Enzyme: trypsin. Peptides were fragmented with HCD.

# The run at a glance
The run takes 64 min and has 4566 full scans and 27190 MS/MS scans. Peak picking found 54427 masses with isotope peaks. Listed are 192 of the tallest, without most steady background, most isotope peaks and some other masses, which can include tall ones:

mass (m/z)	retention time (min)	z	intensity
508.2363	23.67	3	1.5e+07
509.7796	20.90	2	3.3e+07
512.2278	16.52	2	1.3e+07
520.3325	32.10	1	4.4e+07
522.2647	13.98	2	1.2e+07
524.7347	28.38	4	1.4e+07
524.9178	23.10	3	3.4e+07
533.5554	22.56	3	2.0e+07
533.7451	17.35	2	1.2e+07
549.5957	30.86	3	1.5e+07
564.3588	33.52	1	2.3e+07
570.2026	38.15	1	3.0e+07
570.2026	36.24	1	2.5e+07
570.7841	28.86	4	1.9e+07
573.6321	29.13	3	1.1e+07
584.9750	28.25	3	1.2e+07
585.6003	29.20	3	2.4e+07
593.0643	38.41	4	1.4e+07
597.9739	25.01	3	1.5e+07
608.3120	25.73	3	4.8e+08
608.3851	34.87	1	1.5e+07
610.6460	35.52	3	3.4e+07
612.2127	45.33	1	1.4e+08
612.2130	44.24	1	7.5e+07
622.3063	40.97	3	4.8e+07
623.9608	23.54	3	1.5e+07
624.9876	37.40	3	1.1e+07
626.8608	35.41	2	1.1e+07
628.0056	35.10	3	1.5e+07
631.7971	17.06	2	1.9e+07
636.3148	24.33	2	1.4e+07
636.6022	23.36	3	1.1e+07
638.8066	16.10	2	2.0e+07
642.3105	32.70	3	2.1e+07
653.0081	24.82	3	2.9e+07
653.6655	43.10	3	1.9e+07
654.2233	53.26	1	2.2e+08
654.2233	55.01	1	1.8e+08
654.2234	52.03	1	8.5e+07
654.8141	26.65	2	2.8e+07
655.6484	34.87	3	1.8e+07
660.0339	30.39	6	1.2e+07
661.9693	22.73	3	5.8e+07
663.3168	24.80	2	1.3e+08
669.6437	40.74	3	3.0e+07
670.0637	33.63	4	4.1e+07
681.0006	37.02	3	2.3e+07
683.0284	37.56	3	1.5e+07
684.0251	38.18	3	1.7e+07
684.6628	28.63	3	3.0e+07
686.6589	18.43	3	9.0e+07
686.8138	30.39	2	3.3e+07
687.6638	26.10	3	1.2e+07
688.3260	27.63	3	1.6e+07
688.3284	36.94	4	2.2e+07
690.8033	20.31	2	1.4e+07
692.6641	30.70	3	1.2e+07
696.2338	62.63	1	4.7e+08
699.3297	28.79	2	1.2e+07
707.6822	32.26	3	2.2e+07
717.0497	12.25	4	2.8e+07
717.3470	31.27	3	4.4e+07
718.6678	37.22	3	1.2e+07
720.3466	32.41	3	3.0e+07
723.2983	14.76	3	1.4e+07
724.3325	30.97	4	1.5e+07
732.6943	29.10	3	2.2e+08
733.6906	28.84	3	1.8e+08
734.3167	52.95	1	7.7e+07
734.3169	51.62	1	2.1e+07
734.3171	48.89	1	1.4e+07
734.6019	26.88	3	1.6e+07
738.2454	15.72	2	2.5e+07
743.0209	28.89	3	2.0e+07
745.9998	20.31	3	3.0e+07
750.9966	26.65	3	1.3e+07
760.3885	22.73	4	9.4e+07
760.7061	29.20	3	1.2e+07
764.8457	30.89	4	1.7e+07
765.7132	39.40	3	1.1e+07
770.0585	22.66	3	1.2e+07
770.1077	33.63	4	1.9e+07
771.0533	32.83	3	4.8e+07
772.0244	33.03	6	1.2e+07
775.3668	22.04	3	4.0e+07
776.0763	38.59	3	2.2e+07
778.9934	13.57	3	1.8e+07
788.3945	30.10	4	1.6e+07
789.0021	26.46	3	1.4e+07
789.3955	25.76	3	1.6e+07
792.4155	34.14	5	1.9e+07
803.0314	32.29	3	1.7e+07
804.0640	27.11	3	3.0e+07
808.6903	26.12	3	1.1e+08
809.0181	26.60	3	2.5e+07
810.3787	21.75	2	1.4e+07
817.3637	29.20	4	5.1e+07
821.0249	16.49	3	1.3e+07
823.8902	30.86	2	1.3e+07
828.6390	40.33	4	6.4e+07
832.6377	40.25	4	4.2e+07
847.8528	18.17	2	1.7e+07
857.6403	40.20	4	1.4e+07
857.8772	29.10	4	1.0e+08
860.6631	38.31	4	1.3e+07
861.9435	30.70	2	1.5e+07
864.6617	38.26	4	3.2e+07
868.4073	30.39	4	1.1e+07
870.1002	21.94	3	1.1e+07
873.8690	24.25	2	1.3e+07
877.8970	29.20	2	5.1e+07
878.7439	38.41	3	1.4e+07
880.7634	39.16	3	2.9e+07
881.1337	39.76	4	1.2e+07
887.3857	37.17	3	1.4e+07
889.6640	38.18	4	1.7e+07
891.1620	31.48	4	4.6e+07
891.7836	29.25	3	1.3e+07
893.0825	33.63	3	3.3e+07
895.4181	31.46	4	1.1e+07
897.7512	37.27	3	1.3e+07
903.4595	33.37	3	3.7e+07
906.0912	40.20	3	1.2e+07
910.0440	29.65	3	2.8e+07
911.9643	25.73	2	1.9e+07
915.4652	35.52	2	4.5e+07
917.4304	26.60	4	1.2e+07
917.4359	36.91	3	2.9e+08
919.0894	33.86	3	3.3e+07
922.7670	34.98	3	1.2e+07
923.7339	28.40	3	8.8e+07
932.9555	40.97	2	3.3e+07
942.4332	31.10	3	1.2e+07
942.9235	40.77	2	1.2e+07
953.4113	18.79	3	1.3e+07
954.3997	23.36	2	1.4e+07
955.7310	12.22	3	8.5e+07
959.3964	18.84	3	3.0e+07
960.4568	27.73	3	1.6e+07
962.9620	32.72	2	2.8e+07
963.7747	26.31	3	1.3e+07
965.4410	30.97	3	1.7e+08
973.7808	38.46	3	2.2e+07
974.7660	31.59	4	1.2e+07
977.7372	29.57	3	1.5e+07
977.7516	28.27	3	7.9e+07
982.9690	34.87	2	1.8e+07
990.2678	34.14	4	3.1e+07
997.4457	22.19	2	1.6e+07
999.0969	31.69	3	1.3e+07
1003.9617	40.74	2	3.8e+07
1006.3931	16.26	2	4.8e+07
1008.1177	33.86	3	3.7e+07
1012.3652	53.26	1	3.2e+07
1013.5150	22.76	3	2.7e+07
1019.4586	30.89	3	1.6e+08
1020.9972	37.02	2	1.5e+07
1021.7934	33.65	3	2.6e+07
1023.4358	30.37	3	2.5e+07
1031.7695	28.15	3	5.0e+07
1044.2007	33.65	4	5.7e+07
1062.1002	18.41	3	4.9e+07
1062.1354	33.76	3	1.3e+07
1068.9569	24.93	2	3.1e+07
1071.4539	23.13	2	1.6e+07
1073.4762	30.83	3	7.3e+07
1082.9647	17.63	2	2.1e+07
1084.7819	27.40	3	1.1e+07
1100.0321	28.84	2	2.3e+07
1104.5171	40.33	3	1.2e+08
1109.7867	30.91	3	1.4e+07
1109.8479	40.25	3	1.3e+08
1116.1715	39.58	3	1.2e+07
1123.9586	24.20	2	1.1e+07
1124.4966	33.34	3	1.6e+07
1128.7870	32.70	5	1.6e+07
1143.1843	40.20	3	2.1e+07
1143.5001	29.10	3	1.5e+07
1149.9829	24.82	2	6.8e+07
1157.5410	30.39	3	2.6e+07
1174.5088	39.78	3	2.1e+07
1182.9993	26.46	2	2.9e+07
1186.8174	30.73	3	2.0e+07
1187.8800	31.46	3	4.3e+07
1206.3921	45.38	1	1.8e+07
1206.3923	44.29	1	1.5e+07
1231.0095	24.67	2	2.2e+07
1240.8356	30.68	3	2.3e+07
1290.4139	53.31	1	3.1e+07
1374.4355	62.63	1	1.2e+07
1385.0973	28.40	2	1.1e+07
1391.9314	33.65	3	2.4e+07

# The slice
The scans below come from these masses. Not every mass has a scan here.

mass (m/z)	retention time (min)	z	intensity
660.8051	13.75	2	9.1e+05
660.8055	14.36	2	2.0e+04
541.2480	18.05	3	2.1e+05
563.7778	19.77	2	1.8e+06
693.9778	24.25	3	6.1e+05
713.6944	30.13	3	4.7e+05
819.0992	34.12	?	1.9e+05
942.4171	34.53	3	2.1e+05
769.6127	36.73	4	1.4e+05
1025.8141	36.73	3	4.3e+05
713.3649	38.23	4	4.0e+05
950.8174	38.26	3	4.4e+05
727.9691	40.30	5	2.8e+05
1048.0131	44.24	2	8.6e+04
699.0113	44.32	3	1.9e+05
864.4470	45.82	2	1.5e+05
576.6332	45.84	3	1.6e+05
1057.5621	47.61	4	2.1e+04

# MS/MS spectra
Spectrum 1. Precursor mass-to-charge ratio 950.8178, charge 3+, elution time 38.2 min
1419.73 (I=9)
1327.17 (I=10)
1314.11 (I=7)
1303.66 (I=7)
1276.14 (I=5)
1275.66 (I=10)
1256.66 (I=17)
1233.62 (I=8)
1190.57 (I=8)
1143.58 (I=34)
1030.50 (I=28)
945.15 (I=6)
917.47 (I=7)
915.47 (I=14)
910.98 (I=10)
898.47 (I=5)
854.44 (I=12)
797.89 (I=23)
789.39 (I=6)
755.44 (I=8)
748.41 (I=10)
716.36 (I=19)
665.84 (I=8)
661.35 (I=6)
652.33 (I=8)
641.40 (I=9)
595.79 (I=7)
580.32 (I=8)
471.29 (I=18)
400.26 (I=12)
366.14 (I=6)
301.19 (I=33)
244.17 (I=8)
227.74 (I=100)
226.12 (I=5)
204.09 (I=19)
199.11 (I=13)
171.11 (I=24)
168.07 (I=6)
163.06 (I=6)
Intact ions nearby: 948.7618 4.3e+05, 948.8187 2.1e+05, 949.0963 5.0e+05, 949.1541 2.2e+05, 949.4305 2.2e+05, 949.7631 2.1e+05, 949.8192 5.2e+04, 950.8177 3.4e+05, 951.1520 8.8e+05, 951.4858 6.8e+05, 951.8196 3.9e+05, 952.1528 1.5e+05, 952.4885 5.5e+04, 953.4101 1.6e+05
ID: TPPQRPAPQGC[Carbamidomethyl]LQYILDC[Carbamidomethyl]NGIAVGPK
Match confidence: 99%
Fragment assignments: y2 = 244.17, y3 = 301.19, y4 = 400.26, y5 = 471.29, y7 = 641.40, y8 = 755.44, y9 = 915.47, y10 = 1030.50, y11 = 1143.58, y12 = 1256.66, y13 = 1419.73, b2 = 199.11, b5 = 580.32, b7 = 748.41, b11 = 1190.57, b11²⁺ = 595.79, b12 = 1303.66, b12²⁺ = 652.33, b13²⁺ = 716.36, b14²⁺ = 797.89, b15²⁺ = 854.44, b16²⁺ = 910.98, a2 = 171.11, a12 = 1275.66, precursor-NH3³⁺ = 945.15, int. PQ = 226.12

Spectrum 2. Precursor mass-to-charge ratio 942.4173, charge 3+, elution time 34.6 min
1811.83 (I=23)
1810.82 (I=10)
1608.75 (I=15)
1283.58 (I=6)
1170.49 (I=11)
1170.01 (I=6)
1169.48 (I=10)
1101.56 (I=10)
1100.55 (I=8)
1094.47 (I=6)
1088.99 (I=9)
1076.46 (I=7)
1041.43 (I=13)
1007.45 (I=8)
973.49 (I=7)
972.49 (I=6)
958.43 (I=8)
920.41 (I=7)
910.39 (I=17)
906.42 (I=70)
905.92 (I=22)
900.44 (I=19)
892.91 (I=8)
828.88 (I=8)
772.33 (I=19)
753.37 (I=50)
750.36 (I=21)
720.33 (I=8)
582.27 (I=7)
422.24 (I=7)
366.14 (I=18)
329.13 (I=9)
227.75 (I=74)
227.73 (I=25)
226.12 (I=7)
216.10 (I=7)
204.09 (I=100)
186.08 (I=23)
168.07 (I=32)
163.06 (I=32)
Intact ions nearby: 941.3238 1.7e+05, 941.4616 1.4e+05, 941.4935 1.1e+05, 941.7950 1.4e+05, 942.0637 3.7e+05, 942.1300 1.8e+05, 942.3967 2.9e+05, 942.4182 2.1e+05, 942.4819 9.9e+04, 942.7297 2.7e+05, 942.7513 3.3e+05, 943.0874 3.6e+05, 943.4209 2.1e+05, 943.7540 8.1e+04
ID: RGDYVEAESSYSQALQMC[Carbamidomethyl]PAC[Carbamidomethyl]FQK
Match confidence: 90%
Fragment assignments: y3 = 422.24, y4 = 582.27, y6 = 750.36, y7 = 910.39, y8 = 1041.43, y9 = 1169.48, b6 = 720.33, b8 = 920.41, b9 = 1007.45, b10 = 1094.47, b14²⁺ = 772.33, b15²⁺ = 828.88, b16²⁺ = 892.91, b17²⁺ = 958.43, b10-H2O = 1076.46, int. C[Carbamidomethyl]PA = 329.13, y9 13C = 1170.49

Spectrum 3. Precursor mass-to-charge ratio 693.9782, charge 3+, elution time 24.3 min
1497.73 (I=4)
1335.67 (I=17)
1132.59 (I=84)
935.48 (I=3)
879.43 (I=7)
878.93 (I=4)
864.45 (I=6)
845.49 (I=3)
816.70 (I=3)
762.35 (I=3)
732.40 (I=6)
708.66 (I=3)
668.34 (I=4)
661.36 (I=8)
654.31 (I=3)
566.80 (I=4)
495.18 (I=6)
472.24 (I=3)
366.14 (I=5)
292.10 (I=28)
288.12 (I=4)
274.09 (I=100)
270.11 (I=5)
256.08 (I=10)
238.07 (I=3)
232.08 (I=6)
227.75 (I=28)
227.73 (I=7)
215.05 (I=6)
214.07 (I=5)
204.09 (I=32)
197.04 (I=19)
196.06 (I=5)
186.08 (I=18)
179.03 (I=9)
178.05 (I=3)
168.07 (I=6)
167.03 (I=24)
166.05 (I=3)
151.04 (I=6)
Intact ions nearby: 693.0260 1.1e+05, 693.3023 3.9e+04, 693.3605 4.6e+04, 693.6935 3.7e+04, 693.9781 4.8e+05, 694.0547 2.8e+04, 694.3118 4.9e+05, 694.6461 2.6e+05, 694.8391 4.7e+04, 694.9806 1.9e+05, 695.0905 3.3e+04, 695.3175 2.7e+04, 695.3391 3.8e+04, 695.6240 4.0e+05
ID: unknown

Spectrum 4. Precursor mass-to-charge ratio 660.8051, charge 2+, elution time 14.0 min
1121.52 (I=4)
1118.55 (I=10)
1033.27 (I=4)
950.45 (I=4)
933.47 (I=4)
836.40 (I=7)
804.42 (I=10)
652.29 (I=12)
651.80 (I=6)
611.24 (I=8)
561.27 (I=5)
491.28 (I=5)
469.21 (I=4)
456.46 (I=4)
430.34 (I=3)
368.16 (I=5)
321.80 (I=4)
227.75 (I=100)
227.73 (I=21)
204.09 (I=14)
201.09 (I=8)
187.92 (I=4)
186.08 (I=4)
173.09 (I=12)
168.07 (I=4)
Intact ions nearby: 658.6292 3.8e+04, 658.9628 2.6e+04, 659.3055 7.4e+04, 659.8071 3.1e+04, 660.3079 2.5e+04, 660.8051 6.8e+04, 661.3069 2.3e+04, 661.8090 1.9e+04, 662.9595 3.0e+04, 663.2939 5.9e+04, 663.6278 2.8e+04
ID: AENSDGQQSSAVK
Match confidence: 90%
Fragment assignments: y5 = 491.28, y8 = 804.42, b2 = 201.09, a2 = 173.09, precursor-H2O²⁺ = 651.80, precursor-NH3²⁺ = 652.29

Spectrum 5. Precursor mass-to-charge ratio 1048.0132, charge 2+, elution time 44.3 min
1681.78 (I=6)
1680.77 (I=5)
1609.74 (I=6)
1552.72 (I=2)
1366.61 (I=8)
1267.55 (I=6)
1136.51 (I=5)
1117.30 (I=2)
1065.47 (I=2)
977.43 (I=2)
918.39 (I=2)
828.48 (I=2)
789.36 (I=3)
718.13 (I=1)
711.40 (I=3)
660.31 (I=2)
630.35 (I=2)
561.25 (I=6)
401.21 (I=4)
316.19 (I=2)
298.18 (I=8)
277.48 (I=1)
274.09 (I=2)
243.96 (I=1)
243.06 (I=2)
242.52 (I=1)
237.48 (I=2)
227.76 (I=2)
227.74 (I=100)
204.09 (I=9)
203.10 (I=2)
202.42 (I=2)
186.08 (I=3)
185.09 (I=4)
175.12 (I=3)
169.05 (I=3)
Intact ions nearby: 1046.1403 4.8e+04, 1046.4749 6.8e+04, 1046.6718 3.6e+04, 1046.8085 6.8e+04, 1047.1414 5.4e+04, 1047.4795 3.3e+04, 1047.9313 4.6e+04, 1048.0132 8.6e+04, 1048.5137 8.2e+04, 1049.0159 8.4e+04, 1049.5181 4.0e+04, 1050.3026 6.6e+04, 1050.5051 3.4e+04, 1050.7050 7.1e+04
ID: TTLVAGSVVMAFEEVC[Carbamidomethyl]PER
Match confidence: 99%
Fragment assignments: y1 = 175.12, y3 = 401.21, y4 = 561.25, y5 = 660.31, y6 = 789.36, y7 = 918.39, y8 = 1065.47, y9 = 1136.51, y10 = 1267.55, y11 = 1366.61, y13 = 1552.72, y14 = 1609.74, y15 = 1680.77, b2 = 203.10, b3 = 316.19, b7 = 630.35, b9 = 828.48, b2-H2O = 185.09, b3-H2O = 298.18, b8-H2O = 711.40, y15 13C = 1681.78

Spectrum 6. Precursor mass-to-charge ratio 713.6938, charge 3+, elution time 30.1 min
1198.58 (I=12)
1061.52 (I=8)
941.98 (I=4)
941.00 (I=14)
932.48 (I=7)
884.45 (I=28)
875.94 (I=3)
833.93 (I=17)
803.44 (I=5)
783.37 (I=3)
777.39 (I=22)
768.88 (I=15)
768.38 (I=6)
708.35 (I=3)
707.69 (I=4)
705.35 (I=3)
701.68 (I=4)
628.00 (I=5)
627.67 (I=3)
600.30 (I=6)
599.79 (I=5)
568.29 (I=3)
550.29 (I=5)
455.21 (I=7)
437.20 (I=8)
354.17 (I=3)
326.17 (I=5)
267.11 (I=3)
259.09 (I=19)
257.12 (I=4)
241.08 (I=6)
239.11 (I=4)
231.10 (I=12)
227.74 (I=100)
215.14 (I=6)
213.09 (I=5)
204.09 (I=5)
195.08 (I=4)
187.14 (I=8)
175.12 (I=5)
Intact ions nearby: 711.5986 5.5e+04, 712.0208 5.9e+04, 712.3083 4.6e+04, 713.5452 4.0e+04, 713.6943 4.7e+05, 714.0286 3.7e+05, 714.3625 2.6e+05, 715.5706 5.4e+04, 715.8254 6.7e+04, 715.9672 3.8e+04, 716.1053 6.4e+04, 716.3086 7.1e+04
ID: EEITIQQVHEETANTIQR
Match confidence: 99%
Fragment assignments: y1 = 175.12, y7 = 803.44, y8 = 932.48, y9 = 1061.52, y10 = 1198.58, y10²⁺ = 599.79, y13²⁺ = 777.39, y14²⁺ = 833.93, y15²⁺ = 884.45, y16²⁺ = 941.00, y16³⁺ = 627.67, b2 = 259.09, y13-H2O²⁺ = 768.38, y13-NH3²⁺ = 768.88, y15-NH3²⁺ = 875.94, b2-H2O = 241.08, b3-H2O = 354.17, b4-H2O = 455.21, b5-H2O = 568.29, a2 = 231.10, precursor-H2O³⁺ = 707.69, int. IT-CO = 187.14, int. IT = 215.14, int. HE-CO = 239.11, int. QQ = 257.12, int. HE = 267.11, y10²⁺ 13C = 600.30, y16³⁺ 13C = 628.00

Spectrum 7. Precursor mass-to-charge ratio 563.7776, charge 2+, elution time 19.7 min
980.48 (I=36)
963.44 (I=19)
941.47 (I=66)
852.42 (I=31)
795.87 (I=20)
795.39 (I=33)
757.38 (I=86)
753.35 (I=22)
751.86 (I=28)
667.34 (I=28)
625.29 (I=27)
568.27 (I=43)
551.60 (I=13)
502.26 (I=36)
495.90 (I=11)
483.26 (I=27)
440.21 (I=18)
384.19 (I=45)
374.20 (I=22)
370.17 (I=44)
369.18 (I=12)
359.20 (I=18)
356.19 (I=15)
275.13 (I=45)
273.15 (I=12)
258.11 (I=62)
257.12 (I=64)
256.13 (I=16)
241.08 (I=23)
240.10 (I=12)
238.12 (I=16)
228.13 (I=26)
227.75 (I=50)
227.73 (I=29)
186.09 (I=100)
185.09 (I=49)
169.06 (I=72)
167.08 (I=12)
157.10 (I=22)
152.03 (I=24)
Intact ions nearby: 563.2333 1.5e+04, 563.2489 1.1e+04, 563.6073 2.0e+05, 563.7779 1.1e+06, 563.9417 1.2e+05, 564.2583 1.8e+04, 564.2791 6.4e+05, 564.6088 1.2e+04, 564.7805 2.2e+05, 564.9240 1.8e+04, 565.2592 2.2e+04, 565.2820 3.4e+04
ID: GQPSPSAQVQQ
Match confidence: 99%
Fragment assignments: y2 = 275.13, y3 = 374.20, y4 = 502.26, y7 = 757.38, y9 = 941.47, b2 = 186.09, b4 = 370.17, b7 = 625.29, b8 = 753.35, b9 = 852.42, b10 = 980.48, y2-H2O = 257.12, y2-NH3 = 258.11, y3-H2O = 356.19, b2-NH3 = 169.06, int. PS-CO = 157.10, int. PS-H2O = 167.08, int. PS = 185.09, int. QV = 228.13, int. PSA-H2O = 238.12, int. PSA = 256.13, int. PSPS = 369.18, int. PSAQ = 384.19, int. PSPSA = 440.21, int. PSAQV = 483.26, int. PSPSAQ = 568.27

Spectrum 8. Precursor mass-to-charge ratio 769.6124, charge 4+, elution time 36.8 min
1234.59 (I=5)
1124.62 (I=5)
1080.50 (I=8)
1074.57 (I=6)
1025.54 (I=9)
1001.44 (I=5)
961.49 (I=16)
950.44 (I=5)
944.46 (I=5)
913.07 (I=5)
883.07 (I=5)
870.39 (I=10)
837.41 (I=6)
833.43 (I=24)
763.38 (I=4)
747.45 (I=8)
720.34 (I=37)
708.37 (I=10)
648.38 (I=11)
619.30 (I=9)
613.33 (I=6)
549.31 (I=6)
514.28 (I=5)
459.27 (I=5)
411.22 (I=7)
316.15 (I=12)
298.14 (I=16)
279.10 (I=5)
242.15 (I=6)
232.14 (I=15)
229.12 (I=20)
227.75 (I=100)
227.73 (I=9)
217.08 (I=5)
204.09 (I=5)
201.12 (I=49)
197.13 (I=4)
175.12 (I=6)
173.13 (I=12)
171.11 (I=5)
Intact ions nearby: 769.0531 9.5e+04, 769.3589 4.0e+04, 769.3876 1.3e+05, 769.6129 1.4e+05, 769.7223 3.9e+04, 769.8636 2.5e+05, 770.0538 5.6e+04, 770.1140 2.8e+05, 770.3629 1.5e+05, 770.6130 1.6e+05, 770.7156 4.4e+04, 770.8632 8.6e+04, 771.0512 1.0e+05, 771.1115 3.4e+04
ID: DLSLSEGDVHTLGC[Carbamidomethyl]GTAQC[Carbamidomethyl]LQITC[Carbamidomethyl]QVGR
Match confidence: 90%
Fragment assignments: y1 = 175.12, y2 = 232.14, y4 = 459.27, y5 = 619.30, y6 = 720.34, y7 = 833.43, y8 = 961.49, y9 = 1074.57, y10 = 1234.59, y19²⁺ = 1080.50, y24³⁺ = 883.07, b2 = 229.12, b3 = 316.15, y8-NH3 = 944.46, b3-H2O = 298.14, b4-H2O = 411.22, a2 = 201.12, int. LG = 171.11, int. SE = 217.08, int. LQ = 242.15
Apparently also in the isolation window: GAHGIIVVYDVTDQESFNNVK, 3+, precursor 769.05. Ions: b6 = 549.31, b7 = 648.38, y6 = 708.37, b8 = 747.45, y7 = 837.41, b10 = 1025.54

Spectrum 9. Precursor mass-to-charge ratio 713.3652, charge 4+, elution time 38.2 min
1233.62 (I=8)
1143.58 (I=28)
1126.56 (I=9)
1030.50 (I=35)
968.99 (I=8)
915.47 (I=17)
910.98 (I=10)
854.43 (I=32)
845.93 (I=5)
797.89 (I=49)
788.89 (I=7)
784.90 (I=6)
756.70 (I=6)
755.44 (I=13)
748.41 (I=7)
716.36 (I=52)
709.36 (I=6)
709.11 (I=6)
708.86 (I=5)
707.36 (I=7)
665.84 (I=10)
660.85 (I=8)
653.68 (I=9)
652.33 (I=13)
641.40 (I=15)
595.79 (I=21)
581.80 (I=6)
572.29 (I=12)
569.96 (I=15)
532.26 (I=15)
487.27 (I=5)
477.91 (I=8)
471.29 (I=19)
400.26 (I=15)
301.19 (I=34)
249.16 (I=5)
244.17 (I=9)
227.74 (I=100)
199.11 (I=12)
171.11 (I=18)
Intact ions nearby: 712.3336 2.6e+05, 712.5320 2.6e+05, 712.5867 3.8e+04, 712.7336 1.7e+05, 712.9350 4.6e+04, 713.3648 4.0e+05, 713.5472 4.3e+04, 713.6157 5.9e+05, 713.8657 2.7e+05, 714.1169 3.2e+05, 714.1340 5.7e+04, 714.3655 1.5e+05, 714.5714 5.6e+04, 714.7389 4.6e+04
Same neutral mass as scan 1, at another charge and at about the same time. The peaks in common include that scan's y3, y4, y5, y7, y8, y9, y10 and y11.
ID: TPPQRPAPQGC[Carbamidomethyl]LQYILDC[Carbamidomethyl]NGIAVGPK
Match confidence: 99%
Fragment assignments: y2 = 244.17, y3 = 301.19, y4 = 400.26, y5 = 471.29, y7 = 641.40, y8 = 755.44, y9 = 915.47, y10 = 1030.50, y11 = 1143.58, y11²⁺ = 572.29, b2 = 199.11, b7 = 748.41, b9²⁺ = 487.27, b11²⁺ = 595.79, b12²⁺ = 652.33, b13²⁺ = 716.36, b14²⁺ = 797.89, b15²⁺ = 854.43, b16²⁺ = 910.98, y11-NH3 = 1126.56, b13-H2O²⁺ = 707.36, b14-H2O²⁺ = 788.89, b15-NH3²⁺ = 845.93, a2 = 171.11, precursor-H2O⁴⁺ = 708.86, precursor-NH3⁴⁺ = 709.11, precursor-NH3⁴⁺ 13C = 709.36

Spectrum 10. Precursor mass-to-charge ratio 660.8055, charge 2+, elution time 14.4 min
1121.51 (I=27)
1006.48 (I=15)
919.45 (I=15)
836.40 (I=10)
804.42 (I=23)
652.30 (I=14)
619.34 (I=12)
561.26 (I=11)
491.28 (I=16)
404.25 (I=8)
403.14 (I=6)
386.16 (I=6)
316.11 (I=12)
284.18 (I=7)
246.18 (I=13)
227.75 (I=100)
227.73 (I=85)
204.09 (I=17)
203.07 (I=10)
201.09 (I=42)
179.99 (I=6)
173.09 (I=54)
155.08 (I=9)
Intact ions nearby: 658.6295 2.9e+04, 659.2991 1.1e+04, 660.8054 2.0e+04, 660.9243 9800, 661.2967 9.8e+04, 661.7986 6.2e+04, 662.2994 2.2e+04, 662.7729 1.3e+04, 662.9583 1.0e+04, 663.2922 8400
Same precursor as scan 4 and at about the same time. Recurring here: scan 4's b2, y5 and y8.
ID: AENSDGQQSSAVK
Match confidence: 99%
Fragment assignments: y2 = 246.18, y4 = 404.25, y5 = 491.28, y6 = 619.34, y8 = 804.42, y9 = 919.45, y10 = 1006.48, b2 = 201.09, a2 = 173.09, precursor-NH3²⁺ = 652.30, int. SD = 203.07

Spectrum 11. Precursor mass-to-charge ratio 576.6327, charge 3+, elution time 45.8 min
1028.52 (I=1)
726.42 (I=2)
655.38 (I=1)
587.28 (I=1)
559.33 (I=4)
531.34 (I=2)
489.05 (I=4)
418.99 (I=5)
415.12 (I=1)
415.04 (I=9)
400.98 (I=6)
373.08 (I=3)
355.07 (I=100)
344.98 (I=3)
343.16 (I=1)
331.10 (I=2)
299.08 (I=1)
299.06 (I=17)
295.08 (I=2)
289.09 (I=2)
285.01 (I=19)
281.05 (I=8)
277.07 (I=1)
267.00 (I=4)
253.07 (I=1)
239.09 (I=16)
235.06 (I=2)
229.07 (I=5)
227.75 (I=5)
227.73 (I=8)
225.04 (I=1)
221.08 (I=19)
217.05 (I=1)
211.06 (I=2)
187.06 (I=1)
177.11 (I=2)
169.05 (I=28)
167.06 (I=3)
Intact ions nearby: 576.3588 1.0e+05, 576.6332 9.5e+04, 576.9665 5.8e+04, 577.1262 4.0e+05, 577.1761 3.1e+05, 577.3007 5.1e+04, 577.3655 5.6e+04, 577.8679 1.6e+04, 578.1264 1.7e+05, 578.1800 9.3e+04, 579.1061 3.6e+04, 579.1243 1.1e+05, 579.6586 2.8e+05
ID: VNEMIIGGGMAFTFLK
Match confidence: 90%
Fragment assignments: y5 = 655.38, y6 = 726.42, y10 = 1028.52, b3 = 343.16, b5 = 587.28

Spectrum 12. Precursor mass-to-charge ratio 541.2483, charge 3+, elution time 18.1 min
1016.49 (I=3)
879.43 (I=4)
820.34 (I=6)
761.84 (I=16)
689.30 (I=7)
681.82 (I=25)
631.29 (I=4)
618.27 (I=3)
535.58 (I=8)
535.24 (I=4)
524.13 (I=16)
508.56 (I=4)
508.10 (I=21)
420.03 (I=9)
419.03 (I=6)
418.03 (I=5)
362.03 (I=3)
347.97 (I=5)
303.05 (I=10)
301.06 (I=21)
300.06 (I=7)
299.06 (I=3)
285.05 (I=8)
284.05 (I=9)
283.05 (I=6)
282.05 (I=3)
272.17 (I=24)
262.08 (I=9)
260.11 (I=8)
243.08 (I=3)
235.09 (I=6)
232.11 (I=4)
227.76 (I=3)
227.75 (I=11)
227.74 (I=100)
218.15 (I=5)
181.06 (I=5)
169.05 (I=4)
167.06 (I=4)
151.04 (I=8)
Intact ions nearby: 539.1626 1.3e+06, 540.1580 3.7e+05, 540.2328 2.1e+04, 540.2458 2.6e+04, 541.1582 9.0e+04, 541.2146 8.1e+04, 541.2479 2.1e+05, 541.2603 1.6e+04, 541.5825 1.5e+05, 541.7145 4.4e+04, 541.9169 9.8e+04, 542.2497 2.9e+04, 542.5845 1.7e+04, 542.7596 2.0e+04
ID: VC[Carbamidomethyl]TSSAHSESC[Carbamidomethyl]VVAK
Match confidence: 90%
Fragment assignments: y2 = 218.15, y8 = 879.43, y9 = 1016.49, y12²⁺ = 631.29, y13²⁺ = 681.82, y14²⁺ = 761.84, b2 = 260.11, a2 = 232.11, precursor-H2O³⁺ = 535.24

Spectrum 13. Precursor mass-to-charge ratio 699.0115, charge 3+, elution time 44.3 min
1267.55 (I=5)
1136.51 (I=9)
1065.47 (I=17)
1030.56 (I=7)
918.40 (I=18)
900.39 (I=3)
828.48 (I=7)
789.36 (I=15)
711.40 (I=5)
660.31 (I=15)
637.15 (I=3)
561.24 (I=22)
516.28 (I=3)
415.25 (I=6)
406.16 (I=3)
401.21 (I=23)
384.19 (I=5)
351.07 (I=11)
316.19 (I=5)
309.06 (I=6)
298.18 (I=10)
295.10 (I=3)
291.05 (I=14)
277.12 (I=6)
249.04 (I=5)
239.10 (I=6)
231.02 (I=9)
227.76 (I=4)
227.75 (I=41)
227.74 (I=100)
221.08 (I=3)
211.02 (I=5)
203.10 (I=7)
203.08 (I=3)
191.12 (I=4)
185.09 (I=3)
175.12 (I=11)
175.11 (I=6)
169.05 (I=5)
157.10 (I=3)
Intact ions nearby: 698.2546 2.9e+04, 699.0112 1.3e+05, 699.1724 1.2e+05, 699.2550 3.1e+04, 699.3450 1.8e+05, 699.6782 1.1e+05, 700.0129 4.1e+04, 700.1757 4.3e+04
Same neutral mass as scan 5, at another charge and at about the same time. Recurring here: that scan's y3, y4, y5, y6, y7, y8, y9 and y10.
ID: TTLVAGSVVMAFEEVC[Carbamidomethyl]PER
Match confidence: 99%
Fragment assignments: y1 = 175.12, y3 = 401.21, y4 = 561.24, y5 = 660.31, y6 = 789.36, y7 = 918.40, y8 = 1065.47, y9 = 1136.51, y10 = 1267.55, b2 = 203.10, b3 = 316.19, b4 = 415.25, b9 = 828.48, b11 = 1030.56, y3-NH3 = 384.19, y7-H2O = 900.39, b2-H2O = 185.09, b3-H2O = 298.18, b8-H2O = 711.40, a2 = 175.11, int. MA = 203.08, int. FE = 277.12, int. FEE = 406.16

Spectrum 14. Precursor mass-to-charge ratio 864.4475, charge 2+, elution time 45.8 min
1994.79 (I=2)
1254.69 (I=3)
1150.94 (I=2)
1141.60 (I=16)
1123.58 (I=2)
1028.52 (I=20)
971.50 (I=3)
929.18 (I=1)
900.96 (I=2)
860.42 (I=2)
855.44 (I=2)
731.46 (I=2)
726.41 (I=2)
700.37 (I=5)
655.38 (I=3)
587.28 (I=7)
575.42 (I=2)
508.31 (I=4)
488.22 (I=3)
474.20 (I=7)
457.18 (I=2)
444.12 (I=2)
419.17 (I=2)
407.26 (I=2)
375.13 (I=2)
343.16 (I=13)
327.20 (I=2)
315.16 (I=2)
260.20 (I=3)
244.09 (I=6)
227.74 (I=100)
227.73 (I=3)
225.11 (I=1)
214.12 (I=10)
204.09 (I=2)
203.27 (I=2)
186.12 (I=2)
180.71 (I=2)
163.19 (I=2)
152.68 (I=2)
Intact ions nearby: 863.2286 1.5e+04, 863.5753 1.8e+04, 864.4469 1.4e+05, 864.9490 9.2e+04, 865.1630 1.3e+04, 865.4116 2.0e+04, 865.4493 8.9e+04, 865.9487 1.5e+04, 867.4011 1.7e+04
Same neutral mass as scan 11, at another charge and at about the same time. Recurring here: scan 11's b3, b5, y5, y6 and y10.
ID: VNEMIIGGGMAFTFLK
Match confidence: 99%
Fragment assignments: y2 = 260.20, y3 = 407.26, y4 = 508.31, y5 = 655.38, y6 = 726.41, y9 = 971.50, y10 = 1028.52, y11 = 1141.60, y12 = 1254.69, b2 = 214.12, b3 = 343.16, b4 = 474.20, b5 = 587.28, b6 = 700.37, y11-H2O = 1123.58, b4-NH3 = 457.18, a2 = 186.12, a3 = 315.16, precursor-H2O²⁺ = 855.44, int. NE = 244.09, int. NEM = 375.13, int. NEMI = 488.22

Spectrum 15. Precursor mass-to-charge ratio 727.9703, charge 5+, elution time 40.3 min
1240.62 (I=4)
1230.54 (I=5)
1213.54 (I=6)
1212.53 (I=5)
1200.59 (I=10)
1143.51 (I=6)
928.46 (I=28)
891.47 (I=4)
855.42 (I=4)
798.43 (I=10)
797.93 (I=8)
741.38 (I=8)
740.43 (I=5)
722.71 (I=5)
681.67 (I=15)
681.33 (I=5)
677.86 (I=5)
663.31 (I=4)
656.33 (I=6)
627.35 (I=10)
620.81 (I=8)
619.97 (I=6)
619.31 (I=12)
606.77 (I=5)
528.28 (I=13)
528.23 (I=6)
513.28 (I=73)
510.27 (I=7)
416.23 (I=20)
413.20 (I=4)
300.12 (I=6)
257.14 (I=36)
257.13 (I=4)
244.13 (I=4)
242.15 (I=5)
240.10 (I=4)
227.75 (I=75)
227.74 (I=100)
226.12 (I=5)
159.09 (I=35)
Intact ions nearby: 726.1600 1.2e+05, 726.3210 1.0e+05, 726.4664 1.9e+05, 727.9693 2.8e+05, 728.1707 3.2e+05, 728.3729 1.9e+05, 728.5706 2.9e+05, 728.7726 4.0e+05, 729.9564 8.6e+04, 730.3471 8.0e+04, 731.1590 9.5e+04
ID: TAGAQVVLNEQELQLWPSDLDKPSSSESLPPGSR
Match confidence: 90%
Fragment assignments: y4 = 416.23, y5 = 513.28, y5²⁺ = 257.14, y12 = 1200.59, y18²⁺ = 928.46, y18³⁺ = 619.31, y19³⁺ = 681.33, b6 = 528.28, b7 = 627.35, b8 = 740.43, b12 = 1240.62, y13-NH3²⁺ = 656.33, b6-H2O = 510.27, int. LQ = 242.15, int. DK = 244.13, int. GAQ = 257.13, int. PSD = 300.12, int. PSDL = 413.20, int. PSDLD = 528.23, immonium W = 159.09

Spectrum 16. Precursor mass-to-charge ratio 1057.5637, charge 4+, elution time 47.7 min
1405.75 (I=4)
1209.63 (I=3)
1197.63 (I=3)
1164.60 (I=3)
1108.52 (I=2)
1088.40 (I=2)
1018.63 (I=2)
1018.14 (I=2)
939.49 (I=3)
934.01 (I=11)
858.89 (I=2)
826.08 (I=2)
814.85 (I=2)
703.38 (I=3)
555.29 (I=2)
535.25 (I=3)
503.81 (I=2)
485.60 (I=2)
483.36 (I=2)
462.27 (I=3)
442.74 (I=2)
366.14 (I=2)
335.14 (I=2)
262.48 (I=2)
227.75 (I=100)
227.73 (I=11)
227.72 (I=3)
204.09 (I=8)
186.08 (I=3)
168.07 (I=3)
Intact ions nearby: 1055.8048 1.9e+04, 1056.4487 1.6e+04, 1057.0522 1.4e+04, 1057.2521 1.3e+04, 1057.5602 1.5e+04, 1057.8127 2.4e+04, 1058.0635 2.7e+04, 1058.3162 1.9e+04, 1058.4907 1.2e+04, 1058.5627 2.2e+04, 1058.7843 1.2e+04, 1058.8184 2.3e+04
ID: QQTQQLQTLQPQPPQPDPPPIPPGPIPVPMALLEPEPGR
Match confidence: 60%
Also possible: anything else (confidence 40%)
Fragment assignments: y5 = 555.29, y11 = 1209.63, y13 = 1405.75, y13²⁺ = 703.38, y18²⁺ = 934.01, b10 = 1197.63

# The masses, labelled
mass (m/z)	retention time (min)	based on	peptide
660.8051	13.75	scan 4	AENSDGQQSSAVK
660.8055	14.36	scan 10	AENSDGQQSSAVK
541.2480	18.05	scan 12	VC[Carbamidomethyl]TSSAHSESC[Carbamidomethyl]VVAK
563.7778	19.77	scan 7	GQPSPSAQVQQ
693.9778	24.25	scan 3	no label
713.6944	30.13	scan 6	EEITIQQVHEETANTIQR
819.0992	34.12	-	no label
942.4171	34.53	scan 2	RGDYVEAESSYSQALQMC[Carbamidomethyl]PAC[Carbamidomethyl]FQK
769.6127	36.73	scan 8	DLSLSEGDVHTLGC[Carbamidomethyl]GTAQC[Carbamidomethyl]LQITC[Carbamidomethyl]QVGR
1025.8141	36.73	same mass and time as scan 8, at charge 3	DLSLSEGDVHTLGC[Carbamidomethyl]GTAQC[Carbamidomethyl]LQITC[Carbamidomethyl]QVGR
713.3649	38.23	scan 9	TPPQRPAPQGC[Carbamidomethyl]LQYILDC[Carbamidomethyl]NGIAVGPK
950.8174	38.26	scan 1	TPPQRPAPQGC[Carbamidomethyl]LQYILDC[Carbamidomethyl]NGIAVGPK
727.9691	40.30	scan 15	TAGAQVVLNEQELQLWPSDLDKPSSSESLPPGSR
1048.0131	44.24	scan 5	TTLVAGSVVMAFEEVC[Carbamidomethyl]PER
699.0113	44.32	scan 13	TTLVAGSVVMAFEEVC[Carbamidomethyl]PER
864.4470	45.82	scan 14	VNEMIIGGGMAFTFLK
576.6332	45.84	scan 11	VNEMIIGGGMAFTFLK
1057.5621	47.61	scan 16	QQTQQLQTLQPQPPQPDPPPIPPGPIPVPMALLEPEPGR (uncertain)